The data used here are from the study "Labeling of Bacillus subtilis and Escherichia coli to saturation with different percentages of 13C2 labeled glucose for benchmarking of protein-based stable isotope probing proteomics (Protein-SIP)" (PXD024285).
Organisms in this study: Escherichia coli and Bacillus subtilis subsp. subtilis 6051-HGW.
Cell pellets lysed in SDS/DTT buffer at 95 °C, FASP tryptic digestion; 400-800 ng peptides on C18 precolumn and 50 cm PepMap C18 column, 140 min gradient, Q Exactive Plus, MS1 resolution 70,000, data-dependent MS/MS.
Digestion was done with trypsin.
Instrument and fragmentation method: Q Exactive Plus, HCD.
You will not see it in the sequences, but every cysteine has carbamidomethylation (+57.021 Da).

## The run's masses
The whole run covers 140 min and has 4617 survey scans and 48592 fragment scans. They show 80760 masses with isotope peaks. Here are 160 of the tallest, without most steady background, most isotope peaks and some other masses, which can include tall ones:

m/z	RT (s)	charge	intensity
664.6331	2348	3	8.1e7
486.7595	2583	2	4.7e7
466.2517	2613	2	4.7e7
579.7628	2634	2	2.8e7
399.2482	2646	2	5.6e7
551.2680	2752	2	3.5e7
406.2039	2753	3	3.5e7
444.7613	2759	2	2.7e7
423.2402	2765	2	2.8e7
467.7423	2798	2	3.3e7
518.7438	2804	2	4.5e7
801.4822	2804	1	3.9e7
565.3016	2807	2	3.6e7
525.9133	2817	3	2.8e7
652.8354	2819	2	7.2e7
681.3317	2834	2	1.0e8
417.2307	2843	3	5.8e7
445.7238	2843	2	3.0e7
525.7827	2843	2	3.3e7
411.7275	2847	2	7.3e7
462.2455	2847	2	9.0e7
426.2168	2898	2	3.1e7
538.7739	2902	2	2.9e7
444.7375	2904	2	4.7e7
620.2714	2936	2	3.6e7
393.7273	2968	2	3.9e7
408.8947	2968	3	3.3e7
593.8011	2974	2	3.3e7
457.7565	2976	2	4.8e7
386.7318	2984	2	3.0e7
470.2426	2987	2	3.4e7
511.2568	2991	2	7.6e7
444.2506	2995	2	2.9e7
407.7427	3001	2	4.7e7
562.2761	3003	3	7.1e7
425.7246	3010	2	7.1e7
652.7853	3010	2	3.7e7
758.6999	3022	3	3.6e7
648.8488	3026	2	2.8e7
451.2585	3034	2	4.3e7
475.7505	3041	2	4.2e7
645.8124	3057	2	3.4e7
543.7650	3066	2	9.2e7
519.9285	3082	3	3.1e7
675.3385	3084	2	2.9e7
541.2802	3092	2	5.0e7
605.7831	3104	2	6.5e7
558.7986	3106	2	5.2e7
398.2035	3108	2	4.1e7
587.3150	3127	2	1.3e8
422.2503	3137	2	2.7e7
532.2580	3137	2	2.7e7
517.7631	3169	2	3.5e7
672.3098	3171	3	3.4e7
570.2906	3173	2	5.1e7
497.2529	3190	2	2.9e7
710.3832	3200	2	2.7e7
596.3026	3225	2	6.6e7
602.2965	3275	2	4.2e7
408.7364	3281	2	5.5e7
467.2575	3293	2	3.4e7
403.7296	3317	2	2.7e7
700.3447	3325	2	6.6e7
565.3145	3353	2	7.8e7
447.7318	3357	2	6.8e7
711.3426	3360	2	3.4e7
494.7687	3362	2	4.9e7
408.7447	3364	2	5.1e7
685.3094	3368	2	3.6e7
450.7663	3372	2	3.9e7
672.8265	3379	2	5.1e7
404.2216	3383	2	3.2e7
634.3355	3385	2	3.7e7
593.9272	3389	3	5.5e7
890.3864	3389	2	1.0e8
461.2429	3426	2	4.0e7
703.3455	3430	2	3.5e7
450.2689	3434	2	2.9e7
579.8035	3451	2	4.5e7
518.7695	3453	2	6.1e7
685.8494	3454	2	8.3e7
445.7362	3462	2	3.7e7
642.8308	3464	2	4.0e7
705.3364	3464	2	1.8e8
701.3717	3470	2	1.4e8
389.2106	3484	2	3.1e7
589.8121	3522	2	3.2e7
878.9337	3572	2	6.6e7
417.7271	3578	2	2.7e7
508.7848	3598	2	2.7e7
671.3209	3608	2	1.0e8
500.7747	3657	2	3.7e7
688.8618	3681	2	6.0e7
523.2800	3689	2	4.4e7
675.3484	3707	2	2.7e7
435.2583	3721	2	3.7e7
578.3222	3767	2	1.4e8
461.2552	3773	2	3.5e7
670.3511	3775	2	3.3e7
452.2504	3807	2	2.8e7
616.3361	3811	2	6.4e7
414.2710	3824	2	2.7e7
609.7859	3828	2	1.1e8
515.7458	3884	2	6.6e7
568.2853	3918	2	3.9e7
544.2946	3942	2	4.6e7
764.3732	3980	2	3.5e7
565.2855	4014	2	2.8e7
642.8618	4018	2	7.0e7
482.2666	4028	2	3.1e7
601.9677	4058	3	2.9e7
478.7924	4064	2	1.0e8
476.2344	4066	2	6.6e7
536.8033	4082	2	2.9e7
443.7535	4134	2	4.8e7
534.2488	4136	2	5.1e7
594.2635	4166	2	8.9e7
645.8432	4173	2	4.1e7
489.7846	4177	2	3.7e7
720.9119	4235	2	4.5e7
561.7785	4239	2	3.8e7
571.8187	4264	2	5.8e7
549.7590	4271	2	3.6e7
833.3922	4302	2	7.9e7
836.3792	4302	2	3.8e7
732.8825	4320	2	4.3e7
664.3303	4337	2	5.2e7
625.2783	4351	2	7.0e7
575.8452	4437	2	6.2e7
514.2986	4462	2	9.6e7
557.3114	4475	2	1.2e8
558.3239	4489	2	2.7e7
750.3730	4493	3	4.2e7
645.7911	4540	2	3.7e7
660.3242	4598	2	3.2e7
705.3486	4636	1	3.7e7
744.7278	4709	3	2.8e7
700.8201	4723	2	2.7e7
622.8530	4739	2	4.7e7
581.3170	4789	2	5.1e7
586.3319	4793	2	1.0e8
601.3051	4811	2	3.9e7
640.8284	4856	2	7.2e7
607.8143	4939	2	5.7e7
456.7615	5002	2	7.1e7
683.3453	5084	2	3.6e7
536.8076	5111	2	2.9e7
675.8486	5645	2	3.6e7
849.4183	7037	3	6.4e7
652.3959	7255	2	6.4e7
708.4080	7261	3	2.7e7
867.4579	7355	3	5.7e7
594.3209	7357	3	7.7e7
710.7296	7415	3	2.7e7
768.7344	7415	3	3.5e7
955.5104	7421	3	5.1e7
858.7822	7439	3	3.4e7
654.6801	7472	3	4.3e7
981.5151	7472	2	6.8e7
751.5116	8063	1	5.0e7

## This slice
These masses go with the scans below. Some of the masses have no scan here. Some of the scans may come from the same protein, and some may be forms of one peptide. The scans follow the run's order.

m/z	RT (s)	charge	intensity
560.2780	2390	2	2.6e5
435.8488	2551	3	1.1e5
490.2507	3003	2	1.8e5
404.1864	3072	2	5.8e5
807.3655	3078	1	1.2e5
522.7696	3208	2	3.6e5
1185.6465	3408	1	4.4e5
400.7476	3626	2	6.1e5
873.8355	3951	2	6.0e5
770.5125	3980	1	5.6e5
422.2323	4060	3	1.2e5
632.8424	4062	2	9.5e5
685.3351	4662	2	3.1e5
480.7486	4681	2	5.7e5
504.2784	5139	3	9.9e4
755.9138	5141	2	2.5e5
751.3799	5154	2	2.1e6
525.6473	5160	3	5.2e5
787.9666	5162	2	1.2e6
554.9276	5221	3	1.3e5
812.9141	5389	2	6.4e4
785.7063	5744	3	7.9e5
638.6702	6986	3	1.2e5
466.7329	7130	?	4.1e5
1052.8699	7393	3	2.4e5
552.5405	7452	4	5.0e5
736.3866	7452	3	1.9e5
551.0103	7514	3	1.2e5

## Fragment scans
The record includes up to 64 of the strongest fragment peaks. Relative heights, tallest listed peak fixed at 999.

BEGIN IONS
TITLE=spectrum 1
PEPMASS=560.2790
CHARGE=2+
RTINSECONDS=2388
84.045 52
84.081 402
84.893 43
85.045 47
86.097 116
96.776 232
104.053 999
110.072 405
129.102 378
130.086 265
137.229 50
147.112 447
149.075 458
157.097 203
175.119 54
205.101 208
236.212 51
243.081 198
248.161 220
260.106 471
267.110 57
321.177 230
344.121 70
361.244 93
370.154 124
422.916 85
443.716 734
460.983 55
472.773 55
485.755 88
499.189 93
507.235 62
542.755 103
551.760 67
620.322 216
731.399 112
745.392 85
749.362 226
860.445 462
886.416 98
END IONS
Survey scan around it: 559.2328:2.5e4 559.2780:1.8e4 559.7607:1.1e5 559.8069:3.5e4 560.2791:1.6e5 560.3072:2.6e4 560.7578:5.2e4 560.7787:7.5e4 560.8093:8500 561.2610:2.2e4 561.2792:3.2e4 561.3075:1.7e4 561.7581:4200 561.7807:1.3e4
ID: MQENQQITK, 0.99
Fragment annotation:
147.112: y1 +K
248.161: y2 +T
361.244: y3 +I
731.399: y6 +NQQ
860.445: y7 +E
260.106: b2 +MQ
129.102: y1-H2O
130.086: y1-NH3
485.755: y8-H2O++
243.081: b2-NH3
551.760: precursor-NH3++
84.045: Imm-E-H2O
84.081: Imm-K-NH3
86.097: Imm-L/I
104.053: Imm-M
Probable co-eluting peptide: TMHEIADSSK/2 at m/z 559.76, with y3 321.177, b3 370.154, y6 620.322, y7 749.362

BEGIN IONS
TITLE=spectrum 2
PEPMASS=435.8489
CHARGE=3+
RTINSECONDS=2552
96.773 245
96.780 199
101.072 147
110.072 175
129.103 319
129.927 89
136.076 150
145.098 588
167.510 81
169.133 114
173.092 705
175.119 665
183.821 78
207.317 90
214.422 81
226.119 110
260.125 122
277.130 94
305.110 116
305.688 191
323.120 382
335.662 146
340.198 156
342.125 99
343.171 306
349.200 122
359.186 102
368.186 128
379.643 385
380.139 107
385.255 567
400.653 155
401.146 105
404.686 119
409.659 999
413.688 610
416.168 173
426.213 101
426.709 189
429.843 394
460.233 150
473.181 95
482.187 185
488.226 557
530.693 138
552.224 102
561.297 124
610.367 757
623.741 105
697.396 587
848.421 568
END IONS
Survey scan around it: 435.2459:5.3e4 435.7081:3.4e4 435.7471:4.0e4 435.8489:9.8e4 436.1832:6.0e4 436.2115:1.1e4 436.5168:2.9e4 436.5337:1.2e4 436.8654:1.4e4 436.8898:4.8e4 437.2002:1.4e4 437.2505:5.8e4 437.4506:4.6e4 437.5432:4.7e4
ID: no peptide assigned

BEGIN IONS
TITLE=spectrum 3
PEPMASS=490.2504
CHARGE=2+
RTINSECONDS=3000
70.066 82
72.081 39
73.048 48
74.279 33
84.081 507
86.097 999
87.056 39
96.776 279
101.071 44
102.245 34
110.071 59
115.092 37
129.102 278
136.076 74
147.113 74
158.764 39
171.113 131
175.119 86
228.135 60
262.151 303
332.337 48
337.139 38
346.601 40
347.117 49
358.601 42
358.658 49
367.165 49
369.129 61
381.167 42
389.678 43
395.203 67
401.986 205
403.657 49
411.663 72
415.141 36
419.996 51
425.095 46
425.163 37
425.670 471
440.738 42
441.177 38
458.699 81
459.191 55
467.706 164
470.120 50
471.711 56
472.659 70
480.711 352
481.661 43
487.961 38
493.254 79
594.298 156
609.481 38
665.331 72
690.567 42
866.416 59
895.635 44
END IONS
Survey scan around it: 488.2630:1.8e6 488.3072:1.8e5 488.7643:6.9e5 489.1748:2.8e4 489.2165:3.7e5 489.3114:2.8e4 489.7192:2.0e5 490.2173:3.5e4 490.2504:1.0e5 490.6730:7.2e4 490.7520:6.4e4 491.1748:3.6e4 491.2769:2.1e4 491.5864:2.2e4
ID: IGGSATFNGR, 0.99
Fragment annotation:
175.119: y1 +R
493.254: y4 +FNG
594.298: y5 +T
665.331: y6 +A
866.416: y9 +GGS
171.113: b2 +IG
228.135: b3 +G
86.097: Imm-L/I
87.056: Imm-N

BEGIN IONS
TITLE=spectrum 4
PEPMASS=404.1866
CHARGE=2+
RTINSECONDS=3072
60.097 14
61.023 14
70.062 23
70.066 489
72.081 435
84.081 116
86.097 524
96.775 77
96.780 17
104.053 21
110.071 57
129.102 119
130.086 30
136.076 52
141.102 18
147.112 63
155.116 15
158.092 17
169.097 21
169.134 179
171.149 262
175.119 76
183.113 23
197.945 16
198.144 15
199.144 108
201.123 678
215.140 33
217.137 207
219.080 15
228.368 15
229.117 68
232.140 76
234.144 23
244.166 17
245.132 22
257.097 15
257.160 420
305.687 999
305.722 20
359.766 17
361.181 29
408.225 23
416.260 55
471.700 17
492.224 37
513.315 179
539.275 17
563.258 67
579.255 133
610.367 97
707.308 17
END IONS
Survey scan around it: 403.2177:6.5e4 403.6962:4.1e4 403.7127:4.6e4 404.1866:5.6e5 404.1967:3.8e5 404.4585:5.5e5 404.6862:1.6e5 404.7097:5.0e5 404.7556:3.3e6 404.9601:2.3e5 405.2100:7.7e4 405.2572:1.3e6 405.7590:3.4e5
ID: DLSMEGR, 0.99
Fragment annotation:
175.119: y1 +R
232.140: y2 +G
361.181: y3 +E
492.224: y4 +M
579.255: y5 +S
229.117: b2 +DL
158.092: y1-NH3
201.123: a2
86.097: Imm-L/I
104.053: Imm-M

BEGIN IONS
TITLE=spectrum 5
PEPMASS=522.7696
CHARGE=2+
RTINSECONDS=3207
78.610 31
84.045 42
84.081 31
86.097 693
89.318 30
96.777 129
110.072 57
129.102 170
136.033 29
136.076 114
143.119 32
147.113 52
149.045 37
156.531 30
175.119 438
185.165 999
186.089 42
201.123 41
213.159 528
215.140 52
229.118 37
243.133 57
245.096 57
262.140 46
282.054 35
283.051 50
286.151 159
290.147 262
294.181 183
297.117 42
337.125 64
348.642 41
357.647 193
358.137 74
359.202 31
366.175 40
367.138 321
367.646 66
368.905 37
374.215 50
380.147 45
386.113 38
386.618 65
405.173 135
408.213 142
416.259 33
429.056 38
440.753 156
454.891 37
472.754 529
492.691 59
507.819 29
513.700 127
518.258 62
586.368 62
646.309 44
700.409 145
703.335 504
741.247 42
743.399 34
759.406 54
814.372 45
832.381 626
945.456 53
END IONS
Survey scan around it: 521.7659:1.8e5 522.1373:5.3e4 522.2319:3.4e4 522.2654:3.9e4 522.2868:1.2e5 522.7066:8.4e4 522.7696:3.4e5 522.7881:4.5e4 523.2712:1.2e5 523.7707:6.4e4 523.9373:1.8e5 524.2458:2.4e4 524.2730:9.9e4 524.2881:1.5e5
ID: VLEGQIDDR, 0.99
Fragment annotation:
175.119: y1 +R
290.147: y2 +D
405.173: y3 +D
518.258: y4 +I
703.335: y6 +GQ
832.381: y7 +E
945.456: y8 +L
213.159: b2 +VL
814.372: y7-H2O
185.165: a2
186.089: internal GQ
201.123: internal ID-CO
215.140: internal LE-CO
229.118: internal ID
243.133: internal LE
84.045: Imm-E-H2O
86.097: Imm-L/I

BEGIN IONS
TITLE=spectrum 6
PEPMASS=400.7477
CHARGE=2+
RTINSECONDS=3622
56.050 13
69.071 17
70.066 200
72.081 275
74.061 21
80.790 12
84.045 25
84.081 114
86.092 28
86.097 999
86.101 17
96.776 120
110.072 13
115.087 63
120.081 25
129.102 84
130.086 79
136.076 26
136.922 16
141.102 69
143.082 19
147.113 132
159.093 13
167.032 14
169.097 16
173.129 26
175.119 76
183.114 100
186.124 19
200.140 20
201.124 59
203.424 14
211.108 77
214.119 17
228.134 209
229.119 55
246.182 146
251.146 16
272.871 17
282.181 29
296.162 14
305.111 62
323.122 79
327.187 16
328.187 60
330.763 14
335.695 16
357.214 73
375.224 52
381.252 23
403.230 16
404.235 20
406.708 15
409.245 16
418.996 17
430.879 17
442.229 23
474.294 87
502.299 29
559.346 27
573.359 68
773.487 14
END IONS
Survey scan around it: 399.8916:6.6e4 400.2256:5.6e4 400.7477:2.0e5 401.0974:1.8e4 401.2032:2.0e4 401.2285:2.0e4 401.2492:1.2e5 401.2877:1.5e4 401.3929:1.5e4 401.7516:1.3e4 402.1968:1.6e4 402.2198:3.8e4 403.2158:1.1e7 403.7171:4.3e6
ID: LNVVEVK, 0.99
Fragment annotation:
147.113: y1 +K
246.182: y2 +V
375.224: y3 +E
474.294: y4 +V
573.359: y5 +V
228.134: b2 +LN
129.102: y1-H2O
130.086: y1-NH3
357.214: y3-H2O
335.695: y6-NH3++
211.108: b2-NH3
409.245: b4-NH3
200.140: a2
186.124: internal NV-CO
201.124: internal VE-CO
214.119: internal NV
229.119: internal VE
328.187: internal VVE
442.229: internal NVVE
72.081: Imm-V
84.045: Imm-E-H2O
84.081: Imm-K-NH3
86.097: Imm-L/I

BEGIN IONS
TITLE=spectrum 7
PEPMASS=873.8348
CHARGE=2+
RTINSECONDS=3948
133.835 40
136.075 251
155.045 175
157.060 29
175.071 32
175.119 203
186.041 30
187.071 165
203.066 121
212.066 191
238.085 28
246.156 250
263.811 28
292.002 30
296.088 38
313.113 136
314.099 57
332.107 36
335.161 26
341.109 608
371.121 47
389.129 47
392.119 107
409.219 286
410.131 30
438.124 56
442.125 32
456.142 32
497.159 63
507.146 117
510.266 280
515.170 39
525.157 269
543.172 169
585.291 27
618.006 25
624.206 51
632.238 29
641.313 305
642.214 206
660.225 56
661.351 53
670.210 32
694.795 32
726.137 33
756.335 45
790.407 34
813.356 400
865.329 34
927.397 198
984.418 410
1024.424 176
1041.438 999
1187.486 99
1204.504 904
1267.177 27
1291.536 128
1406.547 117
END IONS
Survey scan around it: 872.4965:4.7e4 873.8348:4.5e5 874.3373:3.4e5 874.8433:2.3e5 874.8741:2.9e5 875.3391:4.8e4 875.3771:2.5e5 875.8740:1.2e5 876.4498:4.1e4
ID: no reliable match

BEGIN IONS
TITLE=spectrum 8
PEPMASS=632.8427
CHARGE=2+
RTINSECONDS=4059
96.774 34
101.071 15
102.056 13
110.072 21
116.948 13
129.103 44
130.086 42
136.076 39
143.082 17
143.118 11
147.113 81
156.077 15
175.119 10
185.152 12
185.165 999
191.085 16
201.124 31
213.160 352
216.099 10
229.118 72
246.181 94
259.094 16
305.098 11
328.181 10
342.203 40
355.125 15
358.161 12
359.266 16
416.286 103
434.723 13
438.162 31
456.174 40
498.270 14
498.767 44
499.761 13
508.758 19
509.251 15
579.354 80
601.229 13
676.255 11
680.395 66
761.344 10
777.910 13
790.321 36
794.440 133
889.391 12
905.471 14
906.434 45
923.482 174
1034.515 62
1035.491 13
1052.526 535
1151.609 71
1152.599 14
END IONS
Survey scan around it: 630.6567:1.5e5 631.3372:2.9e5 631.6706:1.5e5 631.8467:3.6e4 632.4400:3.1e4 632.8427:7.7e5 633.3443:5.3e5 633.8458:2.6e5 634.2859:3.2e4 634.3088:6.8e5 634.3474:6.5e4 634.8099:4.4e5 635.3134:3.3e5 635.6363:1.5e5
ID: IVEENTYGIVK, 0.99
Fragment annotation:
147.113: y1 +K
246.181: y2 +V
359.266: y3 +I
416.286: y4 +G
579.354: y5 +Y
680.395: y6 +T
794.440: y7 +N
923.482: y8 +E
1052.526: y9 +E
1151.609: y10 +V
213.160: b2 +IV
342.203: b3 +E
906.434: b8
129.103: y1-H2O
130.086: y1-NH3
905.471: y8-H2O
1034.515: y9-H2O
1035.491: y9-NH3
889.391: b8-NH3
185.165: a2
201.124: internal VE-CO
216.099: internal NT
229.118: internal VE
259.094: internal EE
358.161: internal VEE
102.056: Imm-E
136.076: Imm-Y

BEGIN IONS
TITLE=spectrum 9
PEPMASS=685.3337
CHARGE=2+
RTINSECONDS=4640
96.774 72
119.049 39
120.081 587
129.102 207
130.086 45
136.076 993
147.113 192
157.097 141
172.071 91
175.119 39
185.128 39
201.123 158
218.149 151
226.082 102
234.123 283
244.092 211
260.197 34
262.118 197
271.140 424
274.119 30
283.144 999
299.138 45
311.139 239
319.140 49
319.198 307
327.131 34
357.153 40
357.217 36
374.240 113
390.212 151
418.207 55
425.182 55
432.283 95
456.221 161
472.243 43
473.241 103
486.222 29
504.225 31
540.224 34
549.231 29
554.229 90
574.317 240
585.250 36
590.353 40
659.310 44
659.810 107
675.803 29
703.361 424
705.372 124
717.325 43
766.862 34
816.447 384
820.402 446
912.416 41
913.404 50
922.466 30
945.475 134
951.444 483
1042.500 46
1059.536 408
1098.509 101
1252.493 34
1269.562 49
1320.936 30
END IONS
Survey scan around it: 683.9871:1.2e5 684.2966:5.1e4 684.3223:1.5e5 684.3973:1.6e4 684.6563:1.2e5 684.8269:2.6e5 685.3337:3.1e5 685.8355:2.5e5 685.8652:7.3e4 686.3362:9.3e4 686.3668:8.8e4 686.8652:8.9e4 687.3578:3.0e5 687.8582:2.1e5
ID: YFNELEAENIK, 0.99
Fragment annotation:
147.113: y1 +K
260.197: y2 +I
374.240: y3 +N
574.317: y5 +AE
703.361: y6 +E
816.447: y7 +L
1059.536: y9 +NE
311.139: b2 +YF
425.182: b3 +N
554.229: b4 +E
129.102: y1-H2O
130.086: y1-NH3
357.217: y3-NH3
1042.500: y9-NH3
283.144: a2
226.082: internal NE-H2O
234.123: internal FN-CO
244.092: internal NE
262.118: internal FN
486.222: internal NELE
120.081: Imm-F
136.076: Imm-Y
Probable co-eluting peptide: VGNFMDDSAITAK/2 at m/z 684.83, with b2 157.097, y2 218.149, b3 271.140, y3 319.198, b4 418.207, y4 432.283, y6 590.353, y8 820.402, y9 951.444, y10 1098.509

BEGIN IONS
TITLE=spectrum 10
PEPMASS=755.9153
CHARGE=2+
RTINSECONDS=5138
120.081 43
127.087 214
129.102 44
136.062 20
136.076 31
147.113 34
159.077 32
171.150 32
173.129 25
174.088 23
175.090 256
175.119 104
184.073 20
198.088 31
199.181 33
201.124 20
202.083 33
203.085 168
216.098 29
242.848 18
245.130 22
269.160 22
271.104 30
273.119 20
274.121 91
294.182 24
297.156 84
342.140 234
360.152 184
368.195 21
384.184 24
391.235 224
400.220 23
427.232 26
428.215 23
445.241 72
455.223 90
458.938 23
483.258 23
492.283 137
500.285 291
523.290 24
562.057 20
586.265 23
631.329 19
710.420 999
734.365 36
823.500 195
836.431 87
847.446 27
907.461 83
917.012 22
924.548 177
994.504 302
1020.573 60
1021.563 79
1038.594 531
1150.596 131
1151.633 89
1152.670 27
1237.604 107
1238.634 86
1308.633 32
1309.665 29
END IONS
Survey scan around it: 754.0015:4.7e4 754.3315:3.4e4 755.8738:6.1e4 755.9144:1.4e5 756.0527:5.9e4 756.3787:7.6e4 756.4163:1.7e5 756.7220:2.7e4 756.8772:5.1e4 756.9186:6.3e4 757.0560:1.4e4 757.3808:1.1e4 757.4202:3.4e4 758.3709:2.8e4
ID: ASNSINTLPLPVER, 0.99
Fragment annotation:
175.119: y1 +R
500.285: y4 +PVE
710.420: y6 +PL
823.500: y7 +L
924.548: y8 +T
1038.594: y9 +N
159.077: b2 +AS
273.119: b3 +N
360.152: b4 +S
483.258: y4-NH3
1021.563: y9-NH3
342.140: b4-H2O
455.223: b5-H2O
173.129: internal SI-CO
174.088: internal SN-CO
184.073: internal SN-H2O
198.088: internal NT-H2O
201.124: internal SI
202.083: internal SN
216.098: internal NT
Probable co-eluting peptide: AMASGVSACLATPFK/2 at m/z 755.87, with y1 147.113, b2 203.085, b3 274.121, y2 294.182, y3 391.235, y4 492.283, y7 836.431, y9 994.504, y11 1150.596

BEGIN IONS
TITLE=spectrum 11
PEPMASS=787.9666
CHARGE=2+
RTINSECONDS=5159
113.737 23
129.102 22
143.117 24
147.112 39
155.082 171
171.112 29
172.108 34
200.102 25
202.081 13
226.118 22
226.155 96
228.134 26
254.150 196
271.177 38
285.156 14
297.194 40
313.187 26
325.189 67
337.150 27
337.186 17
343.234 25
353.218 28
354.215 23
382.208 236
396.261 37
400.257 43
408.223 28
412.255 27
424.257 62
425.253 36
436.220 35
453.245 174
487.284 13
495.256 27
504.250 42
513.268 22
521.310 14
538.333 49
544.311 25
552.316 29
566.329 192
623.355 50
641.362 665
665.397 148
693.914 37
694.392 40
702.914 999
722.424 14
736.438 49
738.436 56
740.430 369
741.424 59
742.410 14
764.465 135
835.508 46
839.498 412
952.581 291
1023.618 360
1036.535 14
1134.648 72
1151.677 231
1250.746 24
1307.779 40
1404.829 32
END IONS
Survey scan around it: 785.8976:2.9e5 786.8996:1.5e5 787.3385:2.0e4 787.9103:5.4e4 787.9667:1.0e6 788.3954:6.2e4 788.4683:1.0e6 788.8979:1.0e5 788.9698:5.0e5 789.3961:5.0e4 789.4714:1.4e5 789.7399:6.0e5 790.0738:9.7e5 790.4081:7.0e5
ID: VAPGVQALVVPGSGPVK, 0.99
Fragment annotation:
147.112: y1 +K
343.234: y3 +PV
400.257: y4 +G
487.284: y5 +S
544.311: y6 +G
641.362: y7 +P
740.430: y8 +V
839.498: y9 +V
952.581: y10 +L
1023.618: y11 +A
1151.677: y12 +Q
1250.746: y13 +V
1307.779: y14 +G
1404.829: y15 +P
702.914: y15++
738.436: y16++ +A
171.112: b2 +VA
325.189: b4 +PG
424.257: b5 +V
552.316: b6 +Q
623.355: b7 +A
736.438: b8 +L
835.508: b9 +V
129.102: y1-H2O
722.424: y8-H2O
1134.648: y12-NH3
693.914: y15-H2O++
694.392: y15-NH3++
143.117: a2
297.194: a4
396.261: a5
155.082: internal PG
172.108: internal QA-CO
200.102: internal QA
202.081: internal GSG
226.118: internal APG
228.134: internal VQ
254.150: internal PGV
285.156: internal GVQ
313.187: internal QAL
353.218: internal VVPG
382.208: internal PGVQ
412.255: internal VQAL
453.245: internal PGVQA
495.256: internal PGSGPV
566.329: internal PGVQAL

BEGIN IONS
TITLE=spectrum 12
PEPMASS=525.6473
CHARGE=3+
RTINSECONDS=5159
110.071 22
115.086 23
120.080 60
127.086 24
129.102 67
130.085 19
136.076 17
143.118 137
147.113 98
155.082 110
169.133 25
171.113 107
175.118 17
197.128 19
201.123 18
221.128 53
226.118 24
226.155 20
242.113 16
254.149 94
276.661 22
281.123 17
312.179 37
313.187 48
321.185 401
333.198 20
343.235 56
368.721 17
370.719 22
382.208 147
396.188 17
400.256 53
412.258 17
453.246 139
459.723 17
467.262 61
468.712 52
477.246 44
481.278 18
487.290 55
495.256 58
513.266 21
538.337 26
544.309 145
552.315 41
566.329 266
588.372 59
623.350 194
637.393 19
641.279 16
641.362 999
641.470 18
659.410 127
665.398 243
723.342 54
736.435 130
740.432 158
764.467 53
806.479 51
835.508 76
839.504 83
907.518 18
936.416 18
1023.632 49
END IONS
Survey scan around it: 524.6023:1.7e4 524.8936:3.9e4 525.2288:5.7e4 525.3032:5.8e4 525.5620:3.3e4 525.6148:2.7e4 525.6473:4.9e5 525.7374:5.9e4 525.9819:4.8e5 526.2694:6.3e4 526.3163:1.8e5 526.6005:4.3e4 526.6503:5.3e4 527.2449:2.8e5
Same neutral mass as scan 11, in a different charge state and at about the same time. The peaks in common include that scan's y1, y3, y4, y5, y6, y7, y8 and y9.
ID: VAPGVQALVVPGSGPVK, 0.98
Fragment annotation:
147.113: y1 +K
343.235: y3 +PV
400.256: y4 +G
487.290: y5 +S
544.309: y6 +G
641.362: y7 +P
321.185: y7++
740.432: y8 +V
370.719: y8++
839.504: y9 +V
171.113: b2 +VA
552.315: b6
623.350: b7 +A
736.435: b8 +L
835.508: b9 +V
129.102: y1-H2O
130.085: y1-NH3
312.179: y7-H2O++
143.118: a2
127.086: internal PG-CO
155.082: internal PG
169.133: internal VP-CO
197.128: internal VP
226.118: internal APG
242.113: internal PGS
254.149: internal PGV
313.187: internal QAL
382.208: internal PGVQ
396.188: internal PGSGP
412.258: internal VQAL
453.246: internal PGVQA
495.256: internal PGSGPV
566.329: internal PGVQAL

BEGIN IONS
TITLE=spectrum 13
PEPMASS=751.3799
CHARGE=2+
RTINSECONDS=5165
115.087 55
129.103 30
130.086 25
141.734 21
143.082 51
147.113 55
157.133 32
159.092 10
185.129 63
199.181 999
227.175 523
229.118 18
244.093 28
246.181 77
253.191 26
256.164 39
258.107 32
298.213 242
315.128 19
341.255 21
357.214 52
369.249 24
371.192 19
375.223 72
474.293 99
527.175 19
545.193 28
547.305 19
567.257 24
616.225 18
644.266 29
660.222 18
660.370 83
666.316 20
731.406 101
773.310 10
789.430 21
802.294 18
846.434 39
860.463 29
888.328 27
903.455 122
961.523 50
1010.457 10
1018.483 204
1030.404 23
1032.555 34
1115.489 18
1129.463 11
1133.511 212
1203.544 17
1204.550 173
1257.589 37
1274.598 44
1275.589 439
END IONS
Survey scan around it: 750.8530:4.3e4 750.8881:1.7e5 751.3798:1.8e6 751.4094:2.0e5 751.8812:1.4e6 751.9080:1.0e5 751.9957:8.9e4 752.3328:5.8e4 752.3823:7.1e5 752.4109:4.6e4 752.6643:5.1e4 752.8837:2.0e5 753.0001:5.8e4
ID: GIGAVDEEAVEREK, 0.65 / anything else, 0.35
Fragment annotation:
147.113: y1 +K
660.370: y5
731.406: y6 +A
860.463: y7 +E
1274.598: y11
666.316: y12++ +G
129.103: y1-H2O
130.086: y1-NH3
1257.589: y11-NH3

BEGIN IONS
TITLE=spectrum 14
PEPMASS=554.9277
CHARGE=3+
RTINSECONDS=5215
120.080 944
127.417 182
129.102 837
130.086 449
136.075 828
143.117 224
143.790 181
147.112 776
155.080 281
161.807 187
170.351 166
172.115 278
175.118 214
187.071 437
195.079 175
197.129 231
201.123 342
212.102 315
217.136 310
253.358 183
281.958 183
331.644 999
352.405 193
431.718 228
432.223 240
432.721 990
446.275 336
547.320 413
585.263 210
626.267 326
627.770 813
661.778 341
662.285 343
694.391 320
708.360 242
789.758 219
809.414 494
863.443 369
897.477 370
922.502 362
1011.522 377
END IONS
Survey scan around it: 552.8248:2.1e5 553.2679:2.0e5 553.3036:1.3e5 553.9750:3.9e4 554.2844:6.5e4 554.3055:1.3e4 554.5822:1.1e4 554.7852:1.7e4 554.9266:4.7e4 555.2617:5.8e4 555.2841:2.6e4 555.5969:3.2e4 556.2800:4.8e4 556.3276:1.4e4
ID: AGLVAPDETTFNYVK plus a calcium ion in place of two protons (+37.947 Da), site not determined, 0.40 / anything else, 0.60
Fragment annotation:
147.112: y1 +K
626.267: y10++
661.778: y11++ +A
662.285: b7
129.102: y1-H2O
130.086: y1-NH3
120.080: Imm-F
136.075: Imm-Y

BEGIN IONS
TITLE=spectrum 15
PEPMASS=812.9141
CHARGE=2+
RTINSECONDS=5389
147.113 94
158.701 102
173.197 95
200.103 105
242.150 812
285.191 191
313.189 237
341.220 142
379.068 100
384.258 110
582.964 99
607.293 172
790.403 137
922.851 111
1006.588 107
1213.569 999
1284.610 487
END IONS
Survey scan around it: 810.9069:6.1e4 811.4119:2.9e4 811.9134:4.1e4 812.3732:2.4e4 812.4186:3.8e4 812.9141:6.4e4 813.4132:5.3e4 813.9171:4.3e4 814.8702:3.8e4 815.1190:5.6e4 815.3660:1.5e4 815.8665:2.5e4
ID: AGLVAPDETTFNYVK, 0.90
Fragment annotation:
147.113: y1 +K
1213.569: y10
607.293: y10++
1284.610: y11 +A
242.150: b3 +AGL
341.220: b4 +V

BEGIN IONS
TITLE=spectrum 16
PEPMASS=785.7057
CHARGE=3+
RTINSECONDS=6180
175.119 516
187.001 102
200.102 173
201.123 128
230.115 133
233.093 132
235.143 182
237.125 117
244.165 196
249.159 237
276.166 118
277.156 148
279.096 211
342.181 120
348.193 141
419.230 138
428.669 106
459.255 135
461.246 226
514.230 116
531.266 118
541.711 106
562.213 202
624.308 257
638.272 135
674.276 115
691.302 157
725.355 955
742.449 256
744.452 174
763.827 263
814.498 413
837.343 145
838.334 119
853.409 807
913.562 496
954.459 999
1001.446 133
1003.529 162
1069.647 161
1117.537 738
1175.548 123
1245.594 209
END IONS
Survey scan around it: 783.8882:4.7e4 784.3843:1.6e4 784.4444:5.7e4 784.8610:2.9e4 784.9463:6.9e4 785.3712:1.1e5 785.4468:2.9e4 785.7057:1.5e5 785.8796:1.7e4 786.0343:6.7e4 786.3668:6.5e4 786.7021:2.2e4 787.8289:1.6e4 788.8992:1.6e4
ID: no peptide assigned
Seems to contain ions of: YDANNIYLAAQYTQTYNATR/3 at m/z 785.37, with y1 175.119, y2 276.166, b2 279.096, y4 461.246, y5 624.308, b6 691.302, y6 725.355, y8 954.459, y10 1245.594

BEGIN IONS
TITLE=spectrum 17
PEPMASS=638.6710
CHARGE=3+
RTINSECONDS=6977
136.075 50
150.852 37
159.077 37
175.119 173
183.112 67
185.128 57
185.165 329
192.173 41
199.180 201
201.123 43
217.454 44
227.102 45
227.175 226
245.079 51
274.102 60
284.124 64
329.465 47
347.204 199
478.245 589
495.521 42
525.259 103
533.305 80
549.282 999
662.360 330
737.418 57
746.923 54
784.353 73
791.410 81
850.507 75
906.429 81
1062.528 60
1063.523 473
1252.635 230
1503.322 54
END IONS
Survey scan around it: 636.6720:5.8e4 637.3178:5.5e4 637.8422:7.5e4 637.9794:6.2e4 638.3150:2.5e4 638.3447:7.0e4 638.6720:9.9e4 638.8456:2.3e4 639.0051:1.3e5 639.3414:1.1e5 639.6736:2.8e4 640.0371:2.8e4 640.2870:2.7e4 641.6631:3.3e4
ID: LLIGPEGGLSADEIAMTAR, 0.99
Fragment annotation:
175.119: y1 +R
347.204: y3 +TA
478.245: y4 +M
549.282: y5 +A
662.360: y6 +I
791.410: y7 +E
906.429: y8 +D
227.175: b2 +LL
737.418: b8
850.507: b9 +L
1252.635: b13
199.180: a2
159.077: internal SA
183.112: internal LS-H2O
185.128: internal IA
201.123: internal LS
227.102: internal PE
245.079: internal DE
274.102: internal SAD
284.124: internal GPE

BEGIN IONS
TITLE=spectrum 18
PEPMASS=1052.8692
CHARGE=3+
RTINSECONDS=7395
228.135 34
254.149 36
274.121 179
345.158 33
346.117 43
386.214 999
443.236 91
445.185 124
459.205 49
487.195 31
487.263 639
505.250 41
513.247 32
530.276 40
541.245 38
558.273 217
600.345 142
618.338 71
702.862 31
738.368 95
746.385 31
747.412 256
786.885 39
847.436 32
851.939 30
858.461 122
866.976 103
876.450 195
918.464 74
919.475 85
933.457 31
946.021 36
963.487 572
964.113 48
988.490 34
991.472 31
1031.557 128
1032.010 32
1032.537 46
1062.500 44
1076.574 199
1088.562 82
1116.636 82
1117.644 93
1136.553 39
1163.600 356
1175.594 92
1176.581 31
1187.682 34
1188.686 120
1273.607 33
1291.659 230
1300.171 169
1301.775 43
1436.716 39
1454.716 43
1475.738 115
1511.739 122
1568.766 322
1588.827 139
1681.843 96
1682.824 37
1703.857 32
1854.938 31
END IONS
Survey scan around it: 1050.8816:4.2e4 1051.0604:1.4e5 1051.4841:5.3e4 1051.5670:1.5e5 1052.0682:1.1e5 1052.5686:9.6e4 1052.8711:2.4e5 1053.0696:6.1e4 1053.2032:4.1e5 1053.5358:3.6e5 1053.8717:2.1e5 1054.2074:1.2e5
ID: LCANVPAQHAIQTALGGYQSISEFITPGGR, 0.99
Fragment annotation:
386.214: y4
487.263: y5 +T
600.345: y6 +I
747.412: y7 +F
876.450: y8 +E
963.487: y9 +S
1076.574: y10 +I
1163.600: y11 +S
1291.659: y12 +Q
1454.716: y13 +Y
1511.739: y14 +G
1568.766: y15 +G
1681.843: y16 +L
1300.171: y25++
274.121: b2 +LC
345.158: b3 +A
459.205: b4 +N
558.273: b5 +V
991.472: b9
1062.500: b10 +A
1175.594: b11 +I
702.862: b13++ +QT
1475.738: b14 +A
738.368: b14++
1588.827: b15 +L
851.939: b17++ +GG
933.457: b18++ +Y
858.461: y8-H2O
530.276: y10-NH3++
1436.716: y13-H2O
918.464: y18-H2O++
541.245: b5-NH3
988.490: b19-H2O++
1032.010: b20-H2O++
1088.562: b21-H2O++
228.135: internal LGG
346.117: internal CAN
445.185: internal CANV
505.250: internal PAQHA

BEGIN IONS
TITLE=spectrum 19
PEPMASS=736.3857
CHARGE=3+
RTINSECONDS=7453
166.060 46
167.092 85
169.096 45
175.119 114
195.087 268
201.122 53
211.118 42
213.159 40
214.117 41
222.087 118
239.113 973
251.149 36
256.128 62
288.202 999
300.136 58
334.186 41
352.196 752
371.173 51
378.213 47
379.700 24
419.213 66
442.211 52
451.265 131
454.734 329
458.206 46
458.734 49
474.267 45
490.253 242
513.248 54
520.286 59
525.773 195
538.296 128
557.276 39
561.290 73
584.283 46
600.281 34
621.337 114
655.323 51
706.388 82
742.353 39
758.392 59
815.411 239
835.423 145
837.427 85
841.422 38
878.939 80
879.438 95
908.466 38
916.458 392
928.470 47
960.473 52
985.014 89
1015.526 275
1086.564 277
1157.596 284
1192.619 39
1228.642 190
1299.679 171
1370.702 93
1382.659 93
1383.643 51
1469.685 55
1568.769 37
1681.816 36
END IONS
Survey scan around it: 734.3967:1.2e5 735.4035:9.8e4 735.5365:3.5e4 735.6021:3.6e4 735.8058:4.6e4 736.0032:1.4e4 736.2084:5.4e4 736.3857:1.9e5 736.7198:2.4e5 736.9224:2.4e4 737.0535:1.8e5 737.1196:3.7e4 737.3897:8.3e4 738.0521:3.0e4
ID: THLVSPAMAAAAAVTGHFADIR, 0.99
Fragment annotation:
175.119: y1 +R
288.202: y2 +I
474.267: y4 +AD
621.337: y5 +F
758.392: y6 +H
379.700: y6++
815.411: y7 +G
916.458: y8 +T
458.734: y8++
1015.526: y9 +V
1086.564: y10 +A
1157.596: y11 +A
1228.642: y12 +A
1299.679: y13 +A
1370.702: y14 +A
835.423: y17++ +PAM
878.939: y18++ +S
928.470: y19++ +V
985.014: y20++ +L
239.113: b2 +TH
352.196: b3 +L
451.265: b4 +V
538.296: b5 +S
706.388: b7 +PA
837.427: b8 +M
419.213: b8++
908.466: b9 +A
454.734: b9++
490.253: b10++ +A
525.773: b11++ +A
561.290: b12++ +A
1192.619: b13 +A
960.473: b20++
334.186: b3-H2O
520.286: b5-H2O
211.118: a2
167.092: internal GH-CO
169.096: internal PA
195.087: internal GH
201.122: internal VT
213.159: internal LV
214.117: internal AAA
251.149: internal HL
256.128: internal SPA
300.136: internal PAM
371.173: internal PAMA
442.211: internal PAMAA
513.248: internal PAMAAA
879.438: y18++ isotope

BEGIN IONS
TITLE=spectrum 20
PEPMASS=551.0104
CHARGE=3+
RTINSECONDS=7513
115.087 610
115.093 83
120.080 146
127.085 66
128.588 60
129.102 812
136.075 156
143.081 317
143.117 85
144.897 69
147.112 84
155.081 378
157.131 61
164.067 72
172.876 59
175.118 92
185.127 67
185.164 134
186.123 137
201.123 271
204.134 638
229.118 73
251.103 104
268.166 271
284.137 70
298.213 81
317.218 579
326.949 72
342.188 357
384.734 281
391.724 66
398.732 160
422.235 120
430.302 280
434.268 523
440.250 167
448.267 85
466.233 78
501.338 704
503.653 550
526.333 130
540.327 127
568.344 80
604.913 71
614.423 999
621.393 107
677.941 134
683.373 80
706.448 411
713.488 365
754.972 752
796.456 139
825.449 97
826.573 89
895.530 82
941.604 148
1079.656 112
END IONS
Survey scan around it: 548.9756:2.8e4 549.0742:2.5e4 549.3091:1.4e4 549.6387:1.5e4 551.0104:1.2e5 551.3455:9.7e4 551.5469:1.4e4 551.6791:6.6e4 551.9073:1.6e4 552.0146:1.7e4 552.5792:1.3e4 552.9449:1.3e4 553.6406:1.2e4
ID: AAPGITAKDIVLAIIGK, 0.99
Fragment annotation:
147.112: y1 +K
204.134: y2 +G
317.218: y3 +I
430.302: y4 +I
501.338: y5 +A
614.423: y6 +L
713.488: y7 +V
826.573: y8 +I
941.604: y9 +D
621.393: y12++ +TAK
677.941: y13++ +I
706.448: y14++ +G
754.972: y15++ +P
503.653: y15+++
143.081: b2 +AA
825.449: b9
129.102: y1-H2O
186.123: y2-H2O
115.087: a2
127.085: internal PG-CO
155.081: internal PG
185.127: internal LA
201.123: internal DI-CO
229.118: internal DI
268.166: internal PGI
298.213: internal LAI
440.250: internal PGITA
568.344: internal PGITAK

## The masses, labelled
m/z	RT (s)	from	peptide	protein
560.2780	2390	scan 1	MQENQQITK	ttcA
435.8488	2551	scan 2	no label	-
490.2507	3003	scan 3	IGGSATFNGR	oppD
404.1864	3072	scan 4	DLSMEGR	leuC
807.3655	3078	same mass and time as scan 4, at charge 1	DLSMEGR	leuC
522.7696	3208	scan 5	VLEGQIDDR	rsmE
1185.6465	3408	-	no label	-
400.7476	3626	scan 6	LNVVEVK	ttcA
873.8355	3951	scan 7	no label	-
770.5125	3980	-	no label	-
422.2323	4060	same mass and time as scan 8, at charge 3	IVEENTYGIVK	ttcA
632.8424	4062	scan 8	IVEENTYGIVK	ttcA
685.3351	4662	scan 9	YFNELEAENIK	nagB
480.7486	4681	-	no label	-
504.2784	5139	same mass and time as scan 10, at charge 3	ASNSINTLPLPVER	rsmE
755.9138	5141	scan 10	ASNSINTLPLPVER	rsmE
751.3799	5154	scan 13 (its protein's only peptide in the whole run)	GIGAVDEEAVEREK (uncertain)	MerR family transcriptional regulator (A0A8I1WDG1), if the peptide is right (rests on one peptide)
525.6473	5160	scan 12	VAPGVQALVVPGSGPVK	leuC
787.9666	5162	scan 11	VAPGVQALVVPGSGPVK	leuC
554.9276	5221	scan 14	AGLVAPDETTFNYVK and a calcium ion in place of two protons (+37.947 Da), position not fixed by the fragments (only a guess)	leuC, if the peptide is right
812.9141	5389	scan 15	AGLVAPDETTFNYVK	leuC
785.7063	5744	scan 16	no label	-
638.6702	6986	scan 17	LLIGPEGGLSADEIAMTAR	rsmE
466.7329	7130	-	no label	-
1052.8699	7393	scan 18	LCANVPAQHAIQTALGGYQSISEFITPGGR	alaA
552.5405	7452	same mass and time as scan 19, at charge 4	THLVSPAMAAAAAVTGHFADIR	leuC
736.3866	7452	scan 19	THLVSPAMAAAAAVTGHFADIR	leuC
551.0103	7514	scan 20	AAPGITAKDIVLAIIGK	leuC

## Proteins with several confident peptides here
- Scans 1, 6 and 8: 3 peptides of tRNA-cytidine(32) 2-sulfurtransferase (ttcA, Q8X8Q5). These scans cover residues 1-9, 102-112 and 305-311 of its 311 residues.
- Scans 4, 11, 12, 15, 19 and 20: 5 peptides of 3-isopropylmalate dehydratase large subunit (leuC, P0A6A6). These scans cover residues 174-190, 210-216, 230-244, 367-383 and 442-463 of its 466 residues. Scan 14 may belong here too.
- Scans 5, 10 and 17: 3 peptides of Ribosomal RNA small subunit methyltransferase E (rsmE, P0AGL7). These scans cover residues 66-74, 175-188 and 191-209 of its 243 residues.